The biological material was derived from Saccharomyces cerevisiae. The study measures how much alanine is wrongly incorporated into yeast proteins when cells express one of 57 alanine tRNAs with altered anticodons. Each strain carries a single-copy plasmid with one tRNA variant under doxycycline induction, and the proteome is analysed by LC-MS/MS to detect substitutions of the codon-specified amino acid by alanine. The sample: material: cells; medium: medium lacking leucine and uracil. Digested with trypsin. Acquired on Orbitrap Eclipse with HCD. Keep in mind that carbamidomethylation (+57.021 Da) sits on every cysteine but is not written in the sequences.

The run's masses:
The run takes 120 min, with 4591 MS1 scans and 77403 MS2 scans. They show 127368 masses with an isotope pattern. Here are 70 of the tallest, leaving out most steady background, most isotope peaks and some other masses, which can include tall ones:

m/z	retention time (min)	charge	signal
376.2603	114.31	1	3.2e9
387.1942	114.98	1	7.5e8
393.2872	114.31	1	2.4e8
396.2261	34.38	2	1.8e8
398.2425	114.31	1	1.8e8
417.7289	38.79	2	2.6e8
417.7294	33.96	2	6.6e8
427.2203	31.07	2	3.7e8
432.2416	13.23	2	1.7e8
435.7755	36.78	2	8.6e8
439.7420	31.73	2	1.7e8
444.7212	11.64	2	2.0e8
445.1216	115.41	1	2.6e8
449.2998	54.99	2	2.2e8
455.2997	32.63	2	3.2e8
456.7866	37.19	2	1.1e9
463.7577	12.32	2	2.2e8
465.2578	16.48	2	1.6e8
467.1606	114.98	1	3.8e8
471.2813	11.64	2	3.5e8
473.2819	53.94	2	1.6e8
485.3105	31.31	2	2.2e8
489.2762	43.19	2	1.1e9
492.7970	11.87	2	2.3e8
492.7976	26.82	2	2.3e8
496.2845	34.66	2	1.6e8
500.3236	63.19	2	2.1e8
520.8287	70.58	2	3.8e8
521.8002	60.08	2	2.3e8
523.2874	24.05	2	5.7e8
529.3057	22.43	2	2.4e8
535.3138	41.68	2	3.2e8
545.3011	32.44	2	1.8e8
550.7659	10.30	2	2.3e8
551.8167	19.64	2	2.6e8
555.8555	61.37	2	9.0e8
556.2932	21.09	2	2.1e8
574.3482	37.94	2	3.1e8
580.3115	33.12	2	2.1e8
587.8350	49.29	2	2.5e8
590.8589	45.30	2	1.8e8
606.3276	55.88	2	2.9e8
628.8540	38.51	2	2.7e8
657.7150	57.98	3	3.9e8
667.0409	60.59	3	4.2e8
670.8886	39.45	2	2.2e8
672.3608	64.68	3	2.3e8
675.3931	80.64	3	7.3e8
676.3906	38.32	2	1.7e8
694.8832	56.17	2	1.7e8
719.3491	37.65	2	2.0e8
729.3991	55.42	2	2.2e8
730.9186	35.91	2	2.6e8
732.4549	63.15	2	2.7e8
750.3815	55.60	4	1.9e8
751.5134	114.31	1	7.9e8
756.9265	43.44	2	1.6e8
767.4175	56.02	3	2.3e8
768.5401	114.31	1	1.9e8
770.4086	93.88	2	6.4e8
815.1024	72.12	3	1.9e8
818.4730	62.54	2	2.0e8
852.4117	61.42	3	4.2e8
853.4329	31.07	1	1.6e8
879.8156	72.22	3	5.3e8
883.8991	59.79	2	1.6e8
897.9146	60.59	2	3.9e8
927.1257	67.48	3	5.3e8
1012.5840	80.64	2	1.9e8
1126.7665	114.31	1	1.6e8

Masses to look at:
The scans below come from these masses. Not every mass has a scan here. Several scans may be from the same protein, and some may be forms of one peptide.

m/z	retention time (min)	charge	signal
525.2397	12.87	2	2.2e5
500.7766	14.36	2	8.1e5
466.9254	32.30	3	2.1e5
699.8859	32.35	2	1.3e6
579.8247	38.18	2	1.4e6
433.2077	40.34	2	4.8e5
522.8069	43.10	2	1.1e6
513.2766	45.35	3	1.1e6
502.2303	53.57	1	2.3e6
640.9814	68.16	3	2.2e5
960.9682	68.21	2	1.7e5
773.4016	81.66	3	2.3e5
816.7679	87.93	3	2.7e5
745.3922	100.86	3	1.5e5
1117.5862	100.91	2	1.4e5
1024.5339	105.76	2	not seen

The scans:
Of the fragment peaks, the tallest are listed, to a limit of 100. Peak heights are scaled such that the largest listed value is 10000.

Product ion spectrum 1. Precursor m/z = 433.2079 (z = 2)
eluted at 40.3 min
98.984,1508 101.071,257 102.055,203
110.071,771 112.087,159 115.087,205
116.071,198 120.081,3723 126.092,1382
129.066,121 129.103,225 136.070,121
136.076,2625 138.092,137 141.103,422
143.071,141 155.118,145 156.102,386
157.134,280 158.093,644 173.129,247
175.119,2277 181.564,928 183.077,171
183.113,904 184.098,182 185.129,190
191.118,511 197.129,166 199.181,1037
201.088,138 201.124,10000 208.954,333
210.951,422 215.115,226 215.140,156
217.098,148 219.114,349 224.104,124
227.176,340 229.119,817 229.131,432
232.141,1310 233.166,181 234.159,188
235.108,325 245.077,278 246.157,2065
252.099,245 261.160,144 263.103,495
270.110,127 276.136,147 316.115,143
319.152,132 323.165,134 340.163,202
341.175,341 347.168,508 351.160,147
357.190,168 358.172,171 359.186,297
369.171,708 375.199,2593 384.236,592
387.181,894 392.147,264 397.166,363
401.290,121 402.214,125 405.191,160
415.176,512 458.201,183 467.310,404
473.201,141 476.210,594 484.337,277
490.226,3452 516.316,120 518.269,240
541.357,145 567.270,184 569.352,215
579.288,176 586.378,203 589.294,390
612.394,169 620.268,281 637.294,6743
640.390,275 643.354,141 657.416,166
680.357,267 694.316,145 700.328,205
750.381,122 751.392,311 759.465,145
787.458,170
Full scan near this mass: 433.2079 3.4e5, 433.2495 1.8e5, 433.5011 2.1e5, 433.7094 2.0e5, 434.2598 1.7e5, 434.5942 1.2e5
Peak annotations: 175.12 -> y1, 246.16 -> y2, 375.20 -> y3, 490.23 -> y4, 637.29 -> y5, 319.15 -> y5^2+, 750.38 -> y6, 229.12 -> b2, 158.09 -> y1-NH3, 229.13 -> y2-NH3, 357.19 -> y3-H2O, 473.20 -> b4-H2O, 201.12 -> a2, 183.08 -> internal EA-H2O, 201.09 -> internal EA, 233.17 -> internal LF-CO, 235.11 -> internal FD-CO, 245.08 -> internal DE, 261.16 -> internal LF, 263.10 -> internal FD, 316.12 -> internal DEA, 392.15 -> internal FDE, 102.06 -> imm E, 112.09 -> imm R-NH3, 120.08 -> imm F
Top hit: DLFDEAR, 0.99
Protein: Ribosome biogenesis ATPase RIX7 (RIX7, Q07844)

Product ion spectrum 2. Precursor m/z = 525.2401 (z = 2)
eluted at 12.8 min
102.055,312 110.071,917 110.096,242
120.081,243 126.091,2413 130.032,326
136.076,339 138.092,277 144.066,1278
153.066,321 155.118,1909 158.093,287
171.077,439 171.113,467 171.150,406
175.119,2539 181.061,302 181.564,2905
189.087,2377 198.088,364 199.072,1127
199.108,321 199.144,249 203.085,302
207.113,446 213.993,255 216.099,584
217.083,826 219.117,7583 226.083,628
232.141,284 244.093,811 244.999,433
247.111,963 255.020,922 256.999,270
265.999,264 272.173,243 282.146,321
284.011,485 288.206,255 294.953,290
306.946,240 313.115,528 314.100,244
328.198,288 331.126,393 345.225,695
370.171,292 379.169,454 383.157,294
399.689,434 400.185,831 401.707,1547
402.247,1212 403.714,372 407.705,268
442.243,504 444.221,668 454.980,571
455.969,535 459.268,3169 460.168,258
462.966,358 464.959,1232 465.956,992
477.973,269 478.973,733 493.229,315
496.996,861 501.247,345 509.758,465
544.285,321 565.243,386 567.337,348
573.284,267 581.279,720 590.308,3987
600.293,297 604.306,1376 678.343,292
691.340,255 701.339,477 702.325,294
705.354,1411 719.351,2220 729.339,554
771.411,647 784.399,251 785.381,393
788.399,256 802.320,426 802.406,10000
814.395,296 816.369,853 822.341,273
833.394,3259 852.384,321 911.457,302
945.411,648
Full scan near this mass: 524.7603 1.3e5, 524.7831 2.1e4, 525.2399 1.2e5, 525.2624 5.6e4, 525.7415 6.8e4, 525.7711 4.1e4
Peak annotations: 175.12 -> y1, 345.23 -> y2, 459.27 -> y3, 590.31 -> y4, 719.35 -> y5, 833.39 -> y6, 217.08 -> b2, 331.13 -> b3, 460.17 -> b4, 158.09 -> y1-NH3, 328.20 -> y2-NH3, 442.24 -> y3-NH3, 573.28 -> y4-NH3, 701.34 -> y5-H2O, 702.33 -> y5-NH3, 816.37 -> y6-NH3, 199.07 -> b2-H2O, 313.12 -> b3-H2O, 314.10 -> b3-NH3, 189.09 -> a2, 102.06 -> imm E, 126.09 -> imm K(ac)-NH3
Top hit: DTNEMNK(ac)R, 0.99
Protein: Ribosome biogenesis ATPase RIX7 (RIX7, Q07844)

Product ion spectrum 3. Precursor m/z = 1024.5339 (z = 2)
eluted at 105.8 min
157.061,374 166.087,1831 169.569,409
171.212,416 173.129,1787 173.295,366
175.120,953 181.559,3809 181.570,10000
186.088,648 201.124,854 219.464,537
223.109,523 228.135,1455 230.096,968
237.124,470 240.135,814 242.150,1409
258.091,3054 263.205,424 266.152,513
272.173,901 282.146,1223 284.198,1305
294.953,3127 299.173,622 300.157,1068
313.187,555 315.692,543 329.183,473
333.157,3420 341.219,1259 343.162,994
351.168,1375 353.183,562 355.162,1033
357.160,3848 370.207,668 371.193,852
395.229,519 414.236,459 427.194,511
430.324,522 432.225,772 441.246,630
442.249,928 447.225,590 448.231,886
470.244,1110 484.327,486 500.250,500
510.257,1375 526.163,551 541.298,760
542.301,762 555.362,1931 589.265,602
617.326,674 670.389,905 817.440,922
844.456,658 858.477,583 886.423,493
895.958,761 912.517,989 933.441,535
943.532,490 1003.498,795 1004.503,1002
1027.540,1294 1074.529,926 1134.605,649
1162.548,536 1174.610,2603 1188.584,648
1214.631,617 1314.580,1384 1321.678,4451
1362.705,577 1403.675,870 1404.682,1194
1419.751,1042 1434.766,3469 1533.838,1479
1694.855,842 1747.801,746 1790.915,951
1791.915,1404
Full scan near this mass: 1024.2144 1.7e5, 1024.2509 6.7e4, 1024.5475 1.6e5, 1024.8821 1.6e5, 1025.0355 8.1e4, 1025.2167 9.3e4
Peak annotations: 175.12 -> y1, 272.17 -> y2, 484.33 -> y4, 555.36 -> y5, 670.39 -> y6, 912.52 -> y8, 1027.54 -> y9, 1174.61 -> y10, 1321.68 -> y11, 1434.77 -> y12, 1533.84 -> y13, 1790.92 -> y15, 895.96 -> y15^2+, 240.14 -> b3-H2O, 1003.50 -> b9-H2O, 284.20 -> internal ALV, 300.16 -> internal LDA, 357.16 -> internal VPC, 470.24 -> internal PCVI, 1004.50 -> b9-H2O isotope, 1791.92 -> y15 isotope
Top hit: ASVPCVIFFDELDALVPR, 0.99
Protein: Ribosome biogenesis ATPase RIX7 (RIX7, Q07844)

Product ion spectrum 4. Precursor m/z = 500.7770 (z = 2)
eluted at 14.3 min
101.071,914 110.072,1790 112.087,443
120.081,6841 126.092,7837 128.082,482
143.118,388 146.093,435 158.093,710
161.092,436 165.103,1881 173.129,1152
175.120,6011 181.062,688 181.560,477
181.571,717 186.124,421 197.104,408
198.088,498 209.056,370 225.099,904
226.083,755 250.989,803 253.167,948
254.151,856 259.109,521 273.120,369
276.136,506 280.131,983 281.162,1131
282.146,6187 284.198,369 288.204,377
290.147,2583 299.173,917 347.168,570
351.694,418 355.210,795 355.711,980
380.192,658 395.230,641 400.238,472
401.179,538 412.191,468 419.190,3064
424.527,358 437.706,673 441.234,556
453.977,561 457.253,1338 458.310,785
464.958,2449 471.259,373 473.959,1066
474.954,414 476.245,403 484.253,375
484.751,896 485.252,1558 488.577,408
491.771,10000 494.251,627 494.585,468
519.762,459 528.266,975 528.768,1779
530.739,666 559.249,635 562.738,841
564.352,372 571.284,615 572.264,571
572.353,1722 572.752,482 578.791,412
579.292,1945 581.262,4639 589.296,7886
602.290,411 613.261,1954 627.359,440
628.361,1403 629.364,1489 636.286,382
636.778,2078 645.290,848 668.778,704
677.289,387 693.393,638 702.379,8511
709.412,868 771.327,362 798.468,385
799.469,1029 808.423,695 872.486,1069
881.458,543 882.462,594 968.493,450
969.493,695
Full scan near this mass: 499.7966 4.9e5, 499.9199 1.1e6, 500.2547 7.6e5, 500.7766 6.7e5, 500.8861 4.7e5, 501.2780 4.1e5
Peak annotations: 175.12 -> y1, 290.15 -> y2, 419.19 -> y3, 589.30 -> y4, 702.38 -> y5, 351.69 -> y5^2+, 872.49 -> y6, 299.17 -> b2, 158.09 -> y1-NH3, 273.12 -> y2-NH3, 401.18 -> y3-H2O, 571.28 -> y4-H2O, 572.26 -> y4-NH3, 281.16 -> b2-H2O, 282.15 -> b2-NH3, 395.23 -> b3-NH3, 564.35 -> b4-H2O, 693.39 -> b5-H2O, 808.42 -> b6-H2O, 101.07 -> a1, 491.77 -> p-H2O^2+, 284.20 -> internal K(ac)I, 528.27 -> internal IK(ac)ED, 112.09 -> imm R-NH3, 126.09 -> imm K(ac)-NH3, 143.12 -> imm K(ac)
Top hit: QK(ac)IK(ac)EDR, 0.90
Protein: Ribosome biogenesis ATPase RIX7 (RIX7, Q07844)

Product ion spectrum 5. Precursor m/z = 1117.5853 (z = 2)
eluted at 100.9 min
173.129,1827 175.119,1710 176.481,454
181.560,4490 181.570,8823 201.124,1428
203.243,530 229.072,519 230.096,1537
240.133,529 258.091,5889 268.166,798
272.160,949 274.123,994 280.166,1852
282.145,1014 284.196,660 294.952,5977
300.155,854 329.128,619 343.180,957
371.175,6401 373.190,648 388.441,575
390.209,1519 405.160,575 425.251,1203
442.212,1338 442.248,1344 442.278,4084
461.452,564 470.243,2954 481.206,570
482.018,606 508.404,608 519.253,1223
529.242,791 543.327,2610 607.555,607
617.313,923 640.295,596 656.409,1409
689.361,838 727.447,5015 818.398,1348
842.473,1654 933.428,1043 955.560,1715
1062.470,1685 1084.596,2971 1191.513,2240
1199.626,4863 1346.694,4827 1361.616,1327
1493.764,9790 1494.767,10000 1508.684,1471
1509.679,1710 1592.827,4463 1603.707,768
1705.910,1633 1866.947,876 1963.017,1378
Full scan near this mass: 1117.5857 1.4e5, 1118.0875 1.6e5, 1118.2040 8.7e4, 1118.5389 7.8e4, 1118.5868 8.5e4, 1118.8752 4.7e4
Peak annotations: 175.12 -> y1, 442.28 -> y3, 543.33 -> y4, 656.41 -> y5, 727.45 -> y6, 842.47 -> y7, 955.56 -> y8, 1084.60 -> y9, 1199.63 -> y10, 1346.69 -> y11, 1493.76 -> y12, 1592.83 -> y13, 1705.91 -> y14, 1963.02 -> y16, 201.12 -> b2, 272.16 -> b3, 529.24 -> b5, 425.25 -> y3-NH3, 173.13 -> a2, 230.10 -> internal PC-CO, 258.09 -> internal PC, 268.17 -> internal PK(ac), 274.12 -> internal CL, 300.16 -> internal IDA, 329.13 -> internal APC, 371.18 -> internal PCL, 373.19 -> internal CLV, 442.21 -> internal LAPC, 470.24 -> internal PCLV, 617.31 -> internal PCLVF, 1494.77 -> y12 isotope
Top hit: SLAPCLVFFDEIDAITPK(ac)R, 0.99
Protein: Ribosome biogenesis ATPase RIX7 (RIX7, Q07844)

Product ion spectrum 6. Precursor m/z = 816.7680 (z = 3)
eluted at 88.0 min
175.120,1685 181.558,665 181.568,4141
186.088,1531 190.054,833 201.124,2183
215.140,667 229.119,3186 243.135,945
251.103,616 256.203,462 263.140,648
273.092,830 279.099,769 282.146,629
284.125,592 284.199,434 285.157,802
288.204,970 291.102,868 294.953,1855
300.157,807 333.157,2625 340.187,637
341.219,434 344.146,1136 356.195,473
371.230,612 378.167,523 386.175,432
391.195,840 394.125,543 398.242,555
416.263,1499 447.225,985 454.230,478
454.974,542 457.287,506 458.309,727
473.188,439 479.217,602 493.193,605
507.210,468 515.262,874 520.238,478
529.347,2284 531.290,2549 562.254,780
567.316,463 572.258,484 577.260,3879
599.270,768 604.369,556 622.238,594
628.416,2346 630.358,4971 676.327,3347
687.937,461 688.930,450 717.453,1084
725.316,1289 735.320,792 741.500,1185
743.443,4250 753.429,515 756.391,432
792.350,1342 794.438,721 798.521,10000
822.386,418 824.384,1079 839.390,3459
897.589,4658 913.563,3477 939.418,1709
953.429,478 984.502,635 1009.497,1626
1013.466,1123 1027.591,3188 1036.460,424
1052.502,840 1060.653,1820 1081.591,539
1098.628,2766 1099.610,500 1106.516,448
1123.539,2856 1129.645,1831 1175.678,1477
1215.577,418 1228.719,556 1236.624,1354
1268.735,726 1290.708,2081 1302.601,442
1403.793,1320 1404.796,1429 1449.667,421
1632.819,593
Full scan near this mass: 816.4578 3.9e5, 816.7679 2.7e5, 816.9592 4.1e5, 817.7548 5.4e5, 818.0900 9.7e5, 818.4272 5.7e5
Peak annotations: 175.12 -> y1, 391.20 -> y3, 520.24 -> y4, 577.26 -> y5, 676.33 -> y6, 839.39 -> y7, 1009.50 -> y8, 1123.54 -> y9, 1236.62 -> y10, 1632.82 -> y14, 186.09 -> b2, 333.16 -> b3, 1106.52 -> y9-NH3, 515.26 -> b5-H2O
Top hit: ANFISIK(ac)GPELLNK(ac)YVGESER, 0.90
Protein: Ribosome biogenesis ATPase RIX7 (RIX7, Q07844)

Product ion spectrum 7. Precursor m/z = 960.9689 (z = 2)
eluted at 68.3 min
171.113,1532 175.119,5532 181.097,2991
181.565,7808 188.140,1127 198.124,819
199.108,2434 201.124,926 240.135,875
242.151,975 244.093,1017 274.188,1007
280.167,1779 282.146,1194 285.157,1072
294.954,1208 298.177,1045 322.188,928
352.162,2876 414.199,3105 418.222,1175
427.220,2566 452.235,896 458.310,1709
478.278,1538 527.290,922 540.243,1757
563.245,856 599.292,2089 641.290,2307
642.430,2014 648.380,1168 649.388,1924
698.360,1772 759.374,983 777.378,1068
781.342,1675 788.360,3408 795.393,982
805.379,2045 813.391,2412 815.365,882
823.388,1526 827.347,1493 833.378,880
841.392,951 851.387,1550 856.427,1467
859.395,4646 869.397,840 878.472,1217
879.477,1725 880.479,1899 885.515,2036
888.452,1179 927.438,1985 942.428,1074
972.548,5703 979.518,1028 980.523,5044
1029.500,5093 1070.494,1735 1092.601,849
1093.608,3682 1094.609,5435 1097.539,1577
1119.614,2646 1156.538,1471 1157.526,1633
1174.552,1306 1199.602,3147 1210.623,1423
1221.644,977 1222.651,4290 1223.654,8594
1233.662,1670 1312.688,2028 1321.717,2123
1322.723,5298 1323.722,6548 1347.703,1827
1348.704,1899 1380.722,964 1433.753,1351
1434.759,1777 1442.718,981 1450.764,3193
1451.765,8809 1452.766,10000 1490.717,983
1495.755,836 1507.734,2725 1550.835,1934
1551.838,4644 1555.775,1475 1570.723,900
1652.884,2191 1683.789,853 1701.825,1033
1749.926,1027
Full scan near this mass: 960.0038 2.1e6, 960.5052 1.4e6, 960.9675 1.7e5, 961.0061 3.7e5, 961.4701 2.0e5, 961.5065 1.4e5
Peak annotations: 175.12 -> y1, 274.19 -> y2, 458.31 -> y4, 642.43 -> y6, 885.52 -> y9, 972.55 -> y10, 1119.61 -> y11, 1233.66 -> y12, 1347.70 -> y13, 1507.73 -> y14, 244.09 -> b2, 414.20 -> b3, 1490.72 -> y14-NH3, 815.37 -> b15-H2O^2+, 1348.70 -> y13 isotope
Top hit: NEK(ac)CNNFSGADLAALVR, 0.90
Protein: Ribosome biogenesis ATPase RIX7 (RIX7, Q07844)

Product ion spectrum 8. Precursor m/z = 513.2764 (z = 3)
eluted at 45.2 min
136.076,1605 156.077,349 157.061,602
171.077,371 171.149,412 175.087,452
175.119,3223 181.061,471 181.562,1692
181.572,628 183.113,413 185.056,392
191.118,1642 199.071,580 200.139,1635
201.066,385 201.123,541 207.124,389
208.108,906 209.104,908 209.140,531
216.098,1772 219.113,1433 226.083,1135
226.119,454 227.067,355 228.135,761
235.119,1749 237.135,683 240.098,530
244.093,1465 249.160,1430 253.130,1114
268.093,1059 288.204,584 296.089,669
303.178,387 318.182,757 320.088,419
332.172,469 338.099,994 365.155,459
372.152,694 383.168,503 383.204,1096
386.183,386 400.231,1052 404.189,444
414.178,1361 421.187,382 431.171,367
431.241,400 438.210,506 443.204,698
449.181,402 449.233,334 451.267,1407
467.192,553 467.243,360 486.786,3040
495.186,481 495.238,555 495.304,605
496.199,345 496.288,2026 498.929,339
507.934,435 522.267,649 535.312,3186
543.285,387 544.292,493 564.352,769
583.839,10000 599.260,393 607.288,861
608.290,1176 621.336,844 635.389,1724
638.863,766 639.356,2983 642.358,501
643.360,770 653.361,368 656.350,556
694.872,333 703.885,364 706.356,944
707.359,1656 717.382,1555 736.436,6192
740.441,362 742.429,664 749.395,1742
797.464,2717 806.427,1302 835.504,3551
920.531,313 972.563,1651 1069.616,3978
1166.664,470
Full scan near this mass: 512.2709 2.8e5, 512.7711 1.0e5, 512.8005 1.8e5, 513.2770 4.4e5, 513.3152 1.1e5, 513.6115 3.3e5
Peak annotations: 175.12 -> y1, 288.20 -> y2, 451.27 -> y3, 564.35 -> y4, 635.39 -> y5, 736.44 -> y6, 835.50 -> y7, 972.56 -> y8, 486.79 -> y8^2+, 1069.62 -> y9, 535.31 -> y9^2+, 1166.66 -> y10, 583.84 -> y10^2+, 244.09 -> b2, 372.15 -> b3, 638.86 -> y11-H2O^2+, 639.36 -> y11-NH3^2+, 226.08 -> b2-H2O, 227.07 -> b2-NH3, 216.10 -> a2, 183.11 -> internal VT-H2O, 201.12 -> internal VT, 207.12 -> internal PH-CO, 209.14 -> internal HV-CO, 226.12 -> internal QP, 235.12 -> internal PH, 237.14 -> internal HV, 332.17 -> internal PPH, 431.24 -> internal PPHV, 136.08 -> imm Y
Top hit: NEQPPHVTALYLR, 0.99
Protein: N-acetylglucosaminyl-phosphatidylinositol de-N-acetylase (GPI12, P23797)

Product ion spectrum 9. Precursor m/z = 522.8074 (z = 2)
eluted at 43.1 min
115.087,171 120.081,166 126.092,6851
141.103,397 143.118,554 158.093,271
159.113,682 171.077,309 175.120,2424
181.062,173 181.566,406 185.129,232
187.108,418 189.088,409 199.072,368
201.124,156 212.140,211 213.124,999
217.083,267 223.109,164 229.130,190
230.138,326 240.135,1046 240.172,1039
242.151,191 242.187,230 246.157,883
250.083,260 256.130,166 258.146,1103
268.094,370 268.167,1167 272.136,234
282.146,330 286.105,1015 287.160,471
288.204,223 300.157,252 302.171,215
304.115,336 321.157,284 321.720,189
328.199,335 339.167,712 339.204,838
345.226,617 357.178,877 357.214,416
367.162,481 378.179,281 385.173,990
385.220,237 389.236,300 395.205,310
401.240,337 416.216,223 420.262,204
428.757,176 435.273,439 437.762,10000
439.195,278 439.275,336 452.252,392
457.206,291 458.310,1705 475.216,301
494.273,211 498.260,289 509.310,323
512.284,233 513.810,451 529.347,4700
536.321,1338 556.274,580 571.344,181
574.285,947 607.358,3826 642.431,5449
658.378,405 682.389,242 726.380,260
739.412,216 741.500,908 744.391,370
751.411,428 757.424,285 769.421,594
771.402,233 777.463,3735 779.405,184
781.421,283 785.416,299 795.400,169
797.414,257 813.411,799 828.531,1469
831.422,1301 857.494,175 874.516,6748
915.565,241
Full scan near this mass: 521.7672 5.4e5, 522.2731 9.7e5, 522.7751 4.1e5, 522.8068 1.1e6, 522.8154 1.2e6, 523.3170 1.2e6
Peak annotations: 175.12 -> y1, 345.23 -> y2, 458.31 -> y3, 529.35 -> y4, 642.43 -> y5, 321.72 -> y5^2+, 741.50 -> y6, 828.53 -> y7, 915.57 -> y8, 217.08 -> b2, 304.12 -> b3, 158.09 -> y1-NH3, 328.20 -> y2-NH3, 199.07 -> b2-H2O, 286.11 -> b3-H2O, 385.17 -> b4-H2O, 498.26 -> b5-H2O, 189.09 -> a2, 126.09 -> imm K(ac)-NH3, 143.12 -> imm K(ac)
Top hit: ESSVLALK(ac)R, 0.99
Protein: Ribosome biogenesis ATPase RIX7 (RIX7, Q07844)

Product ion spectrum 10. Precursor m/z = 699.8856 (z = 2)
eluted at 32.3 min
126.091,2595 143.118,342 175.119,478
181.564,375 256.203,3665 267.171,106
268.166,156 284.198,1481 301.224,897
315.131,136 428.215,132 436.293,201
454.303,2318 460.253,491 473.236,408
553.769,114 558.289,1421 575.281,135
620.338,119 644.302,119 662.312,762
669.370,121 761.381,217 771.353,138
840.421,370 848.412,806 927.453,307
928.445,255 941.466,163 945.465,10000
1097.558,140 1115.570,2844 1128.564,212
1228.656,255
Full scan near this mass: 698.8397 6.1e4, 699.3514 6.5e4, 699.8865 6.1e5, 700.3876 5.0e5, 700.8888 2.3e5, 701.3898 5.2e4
Peak annotations: 175.12 -> y1, 460.25 -> y3, 575.28 -> y4, 662.31 -> y5, 761.38 -> y6, 848.41 -> y7, 945.47 -> y8, 473.24 -> y8^2+, 1115.57 -> y9, 558.29 -> y9^2+, 1228.66 -> y10, 284.20 -> b2, 454.30 -> b3, 644.30 -> y5-H2O, 927.45 -> y8-H2O, 928.45 -> y8-NH3, 1097.56 -> y9-H2O, 267.17 -> b2-NH3, 436.29 -> b3-H2O, 143.12 -> a1, 256.20 -> a2, 268.17 -> internal K(ac)P, 126.09 -> imm K(ac)-NH3
Top hit: K(ac)IK(ac)PSVSDK(ac)DR, 0.90
Protein: Ribosome biogenesis ATPase RIX7 (RIX7, Q07844)

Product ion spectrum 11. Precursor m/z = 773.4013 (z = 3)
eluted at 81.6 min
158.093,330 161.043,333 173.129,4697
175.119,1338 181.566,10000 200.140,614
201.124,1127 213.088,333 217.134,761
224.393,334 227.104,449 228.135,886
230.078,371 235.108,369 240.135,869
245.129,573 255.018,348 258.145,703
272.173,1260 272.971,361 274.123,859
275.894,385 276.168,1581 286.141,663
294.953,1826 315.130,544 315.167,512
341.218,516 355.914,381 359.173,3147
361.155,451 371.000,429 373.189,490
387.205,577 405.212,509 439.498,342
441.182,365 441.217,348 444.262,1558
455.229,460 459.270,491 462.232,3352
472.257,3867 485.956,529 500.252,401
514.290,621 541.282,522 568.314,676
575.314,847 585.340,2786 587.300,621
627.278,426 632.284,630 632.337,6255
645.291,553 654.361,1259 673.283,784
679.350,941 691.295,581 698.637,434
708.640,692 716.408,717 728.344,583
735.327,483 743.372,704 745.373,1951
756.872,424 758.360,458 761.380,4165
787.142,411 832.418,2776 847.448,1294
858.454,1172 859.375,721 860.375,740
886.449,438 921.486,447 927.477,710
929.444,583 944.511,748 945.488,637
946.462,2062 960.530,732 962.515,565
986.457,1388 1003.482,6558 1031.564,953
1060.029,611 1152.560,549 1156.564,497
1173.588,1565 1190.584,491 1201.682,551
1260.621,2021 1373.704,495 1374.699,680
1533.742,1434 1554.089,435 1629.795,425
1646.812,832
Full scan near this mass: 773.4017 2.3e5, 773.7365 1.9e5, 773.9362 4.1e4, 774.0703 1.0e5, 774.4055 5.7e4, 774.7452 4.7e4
Peak annotations: 175.12 -> y1, 276.17 -> y2, 405.21 -> y3, 462.23 -> y4, 575.31 -> y5, 632.34 -> y6, 761.38 -> y7, 832.42 -> y8, 946.46 -> y9, 1003.48 -> y10, 1173.59 -> y11, 587.30 -> y11^2+, 1260.62 -> y12, 1373.70 -> y13, 1533.74 -> y14, 1646.81 -> y15, 201.12 -> b2, 945.49 -> b8, 158.09 -> y1-NH3, 743.37 -> y7-H2O, 986.46 -> y10-NH3, 1156.56 -> y11-NH3, 758.36 -> y14-H2O^2+, 1629.80 -> y15-NH3, 541.28 -> b5-H2O, 654.36 -> b6-H2O, 927.48 -> b8-H2O, 173.13 -> a2, 200.14 -> internal NI-CO, 217.13 -> internal PF-CO, 228.14 -> internal NI, 240.14 -> internal SK(ac)-H2O, 245.13 -> internal PF, 258.15 -> internal SK(ac), 274.12 -> internal IC, 315.13 -> internal NAE, 315.17 -> internal SK(ac)G, 341.22 -> internal NII, 359.17 -> internal PFN, 361.16 -> internal CLS, 387.21 -> internal IIC, 472.26 -> internal PFNI, 585.34 -> internal PFNII, 745.37 -> internal PFNIIC, 1374.70 -> y13 isotope
Top hit: TVPFNIICLSK(ac)GNAEGLGETR, 0.99
Protein: N-acetylglucosaminyl-phosphatidylinositol de-N-acetylase (GPI12, P23797)

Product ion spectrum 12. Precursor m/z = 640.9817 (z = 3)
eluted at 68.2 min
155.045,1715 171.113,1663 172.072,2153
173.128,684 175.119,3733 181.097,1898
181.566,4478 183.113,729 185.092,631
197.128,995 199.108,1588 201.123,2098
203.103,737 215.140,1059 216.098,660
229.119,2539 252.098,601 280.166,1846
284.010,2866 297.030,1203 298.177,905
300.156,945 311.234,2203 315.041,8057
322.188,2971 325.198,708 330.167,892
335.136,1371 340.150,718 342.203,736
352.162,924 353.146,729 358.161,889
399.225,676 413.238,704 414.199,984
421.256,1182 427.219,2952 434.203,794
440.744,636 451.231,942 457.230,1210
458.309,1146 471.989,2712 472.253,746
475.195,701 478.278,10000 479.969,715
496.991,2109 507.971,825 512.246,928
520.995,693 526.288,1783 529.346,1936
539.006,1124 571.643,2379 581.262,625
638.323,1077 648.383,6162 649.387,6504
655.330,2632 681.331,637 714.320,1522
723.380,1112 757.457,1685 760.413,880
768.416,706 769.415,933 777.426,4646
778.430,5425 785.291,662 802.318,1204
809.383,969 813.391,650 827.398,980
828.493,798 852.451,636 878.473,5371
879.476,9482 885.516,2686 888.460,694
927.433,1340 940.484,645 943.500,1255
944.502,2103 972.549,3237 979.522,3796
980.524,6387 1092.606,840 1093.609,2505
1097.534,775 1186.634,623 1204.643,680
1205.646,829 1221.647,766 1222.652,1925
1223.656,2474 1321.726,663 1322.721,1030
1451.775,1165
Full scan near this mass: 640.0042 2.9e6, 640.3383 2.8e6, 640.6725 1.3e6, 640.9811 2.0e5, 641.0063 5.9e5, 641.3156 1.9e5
Same neutral mass as scan 7, at another charge and at about the same time. Shared peaks include that scan's b3, y1, y4, y9 and y10.
Peak annotations: 175.12 -> y1, 458.31 -> y4, 529.35 -> y5, 757.46 -> y7, 828.49 -> y8, 885.52 -> y9, 972.55 -> y10, 414.20 -> b3, 802.32 -> b6, 475.20 -> b7^2+, 785.29 -> b6-NH3, 216.10 -> a2
Top hit: NEK(ac)CNNFSGADLAALVR, 0.85
Protein: Ribosome biogenesis ATPase RIX7 (RIX7, Q07844)

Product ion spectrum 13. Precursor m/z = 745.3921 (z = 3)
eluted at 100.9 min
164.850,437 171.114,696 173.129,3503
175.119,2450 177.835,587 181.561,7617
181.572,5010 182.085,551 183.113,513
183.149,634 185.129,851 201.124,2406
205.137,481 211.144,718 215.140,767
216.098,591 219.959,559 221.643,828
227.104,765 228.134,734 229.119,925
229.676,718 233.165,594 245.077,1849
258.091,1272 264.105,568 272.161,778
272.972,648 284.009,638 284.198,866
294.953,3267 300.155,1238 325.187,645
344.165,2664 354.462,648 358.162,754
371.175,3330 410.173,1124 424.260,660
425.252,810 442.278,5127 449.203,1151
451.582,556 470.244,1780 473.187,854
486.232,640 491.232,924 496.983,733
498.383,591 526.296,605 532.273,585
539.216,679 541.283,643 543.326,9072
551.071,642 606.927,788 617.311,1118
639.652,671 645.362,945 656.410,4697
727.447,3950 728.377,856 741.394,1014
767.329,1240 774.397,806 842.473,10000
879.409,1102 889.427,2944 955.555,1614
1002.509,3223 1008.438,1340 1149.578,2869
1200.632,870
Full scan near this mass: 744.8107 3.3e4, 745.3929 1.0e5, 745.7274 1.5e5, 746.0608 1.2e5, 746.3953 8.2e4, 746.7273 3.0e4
Same neutral mass as scan 5, at another charge and at about the same time. The peaks in common include that scan's b3, y1, y3, y4, y5, y6, y7 and y8.
Peak annotations: 175.12 -> y1, 442.28 -> y3, 221.64 -> y3^2+, 543.33 -> y4, 656.41 -> y5, 727.45 -> y6, 842.47 -> y7, 955.56 -> y8, 201.12 -> b2, 272.16 -> b3, 741.39 -> b7, 425.25 -> y3-NH3, 526.30 -> y4-NH3, 183.11 -> b2-H2O, 173.13 -> a2, 300.16 -> internal IDA, 358.16 -> internal DEI, 371.18 -> internal PCL, 410.17 -> internal FFD, 470.24 -> internal PCLV, 473.19 -> internal DEID, 539.22 -> internal FFDE, 617.31 -> internal PCLVF
Top hit: SLAPCLVFFDEIDAITPK(ac)R, 0.99
Protein: Ribosome biogenesis ATPase RIX7 (RIX7, Q07844)

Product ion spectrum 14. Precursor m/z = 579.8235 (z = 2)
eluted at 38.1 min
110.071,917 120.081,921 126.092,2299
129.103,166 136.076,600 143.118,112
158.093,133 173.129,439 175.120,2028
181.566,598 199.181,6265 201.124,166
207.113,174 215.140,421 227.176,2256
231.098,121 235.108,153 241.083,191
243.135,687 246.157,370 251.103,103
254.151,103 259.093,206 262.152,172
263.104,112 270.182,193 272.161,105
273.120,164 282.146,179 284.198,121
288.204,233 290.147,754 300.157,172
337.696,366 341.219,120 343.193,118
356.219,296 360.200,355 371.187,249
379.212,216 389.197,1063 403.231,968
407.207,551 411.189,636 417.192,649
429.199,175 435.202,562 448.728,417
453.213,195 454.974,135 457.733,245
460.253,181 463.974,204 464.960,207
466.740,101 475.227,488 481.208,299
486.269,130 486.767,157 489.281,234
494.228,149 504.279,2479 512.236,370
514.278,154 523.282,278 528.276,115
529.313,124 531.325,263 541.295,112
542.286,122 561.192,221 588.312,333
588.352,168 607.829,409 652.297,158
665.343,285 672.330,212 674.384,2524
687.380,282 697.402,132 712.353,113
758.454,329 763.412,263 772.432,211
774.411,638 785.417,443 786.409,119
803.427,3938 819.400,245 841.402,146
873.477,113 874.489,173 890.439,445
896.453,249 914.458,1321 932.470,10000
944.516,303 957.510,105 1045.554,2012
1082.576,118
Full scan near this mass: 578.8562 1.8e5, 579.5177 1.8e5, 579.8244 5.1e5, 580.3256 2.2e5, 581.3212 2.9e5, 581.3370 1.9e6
Peak annotations: 175.12 -> y1, 290.15 -> y2, 403.23 -> y3, 504.28 -> y4, 674.38 -> y5, 337.70 -> y5^2+, 803.43 -> y6, 932.47 -> y7, 466.74 -> y7^2+, 1045.55 -> y8, 523.28 -> y8^2+, 227.18 -> b2, 356.22 -> b3, 158.09 -> y1-NH3, 273.12 -> y2-NH3, 486.27 -> y4-H2O, 785.42 -> y6-H2O, 914.46 -> y7-H2O, 457.73 -> y7-H2O^2+, 514.28 -> y8-H2O^2+, 199.18 -> a2, 215.14 -> internal TL, 231.10 -> internal EE-CO, 241.08 -> internal EE-H2O, 243.14 -> internal LE, 254.15 -> internal K(ac)T-H2O, 259.09 -> internal EE, 272.16 -> internal K(ac)T, 282.15 -> internal EK(ac)-H2O, 300.16 -> internal EK(ac), 411.19 -> internal EEK(ac)-H2O, 429.20 -> internal EEK(ac), 542.29 -> internal LEEK(ac), 126.09 -> imm K(ac)-NH3, 143.12 -> imm K(ac)
Top hit: LLEEK(ac)TLDR, 0.99
Protein: Ribosome biogenesis ATPase RIX7 (RIX7, Q07844)

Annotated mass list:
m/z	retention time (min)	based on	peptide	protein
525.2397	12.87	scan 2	DTNEMNK(ac)R	RIX7
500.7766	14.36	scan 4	QK(ac)IK(ac)EDR	RIX7
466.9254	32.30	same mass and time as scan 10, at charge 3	K(ac)IK(ac)PSVSDK(ac)DR	RIX7
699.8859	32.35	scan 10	K(ac)IK(ac)PSVSDK(ac)DR	RIX7
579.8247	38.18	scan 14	LLEEK(ac)TLDR	RIX7
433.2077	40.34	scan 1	DLFDEAR	RIX7
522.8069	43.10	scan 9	ESSVLALK(ac)R	RIX7
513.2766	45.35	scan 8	NEQPPHVTALYLR	GPI12
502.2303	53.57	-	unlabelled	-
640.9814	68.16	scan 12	NEK(ac)CNNFSGADLAALVR	RIX7
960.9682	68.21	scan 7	NEK(ac)CNNFSGADLAALVR	RIX7
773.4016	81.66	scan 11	TVPFNIICLSK(ac)GNAEGLGETR	GPI12
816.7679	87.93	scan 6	ANFISIK(ac)GPELLNK(ac)YVGESER	RIX7
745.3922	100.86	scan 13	SLAPCLVFFDEIDAITPK(ac)R	RIX7
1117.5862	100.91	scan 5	SLAPCLVFFDEIDAITPK(ac)R	RIX7
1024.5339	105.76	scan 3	ASVPCVIFFDELDALVPR	RIX7

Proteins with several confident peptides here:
- Scans 1, 2, 3, 4, 5, 6, 7, 9, 10, 12, 13 and 14: 10 peptides of Ribosome biogenesis ATPase RIX7 (RIX7, Q07844). These scans cover residues 26-34, 141-148, 191-197, 289-314, 593-613, 624-641, 733-758 and 803-813 of its 837 residues.
- Scans 8 and 11: 2 peptides of N-acetylglucosaminyl-phosphatidylinositol de-N-acetylase (GPI12, P23797). These scans cover residues 85-105 and 198-210 of its 304 residues.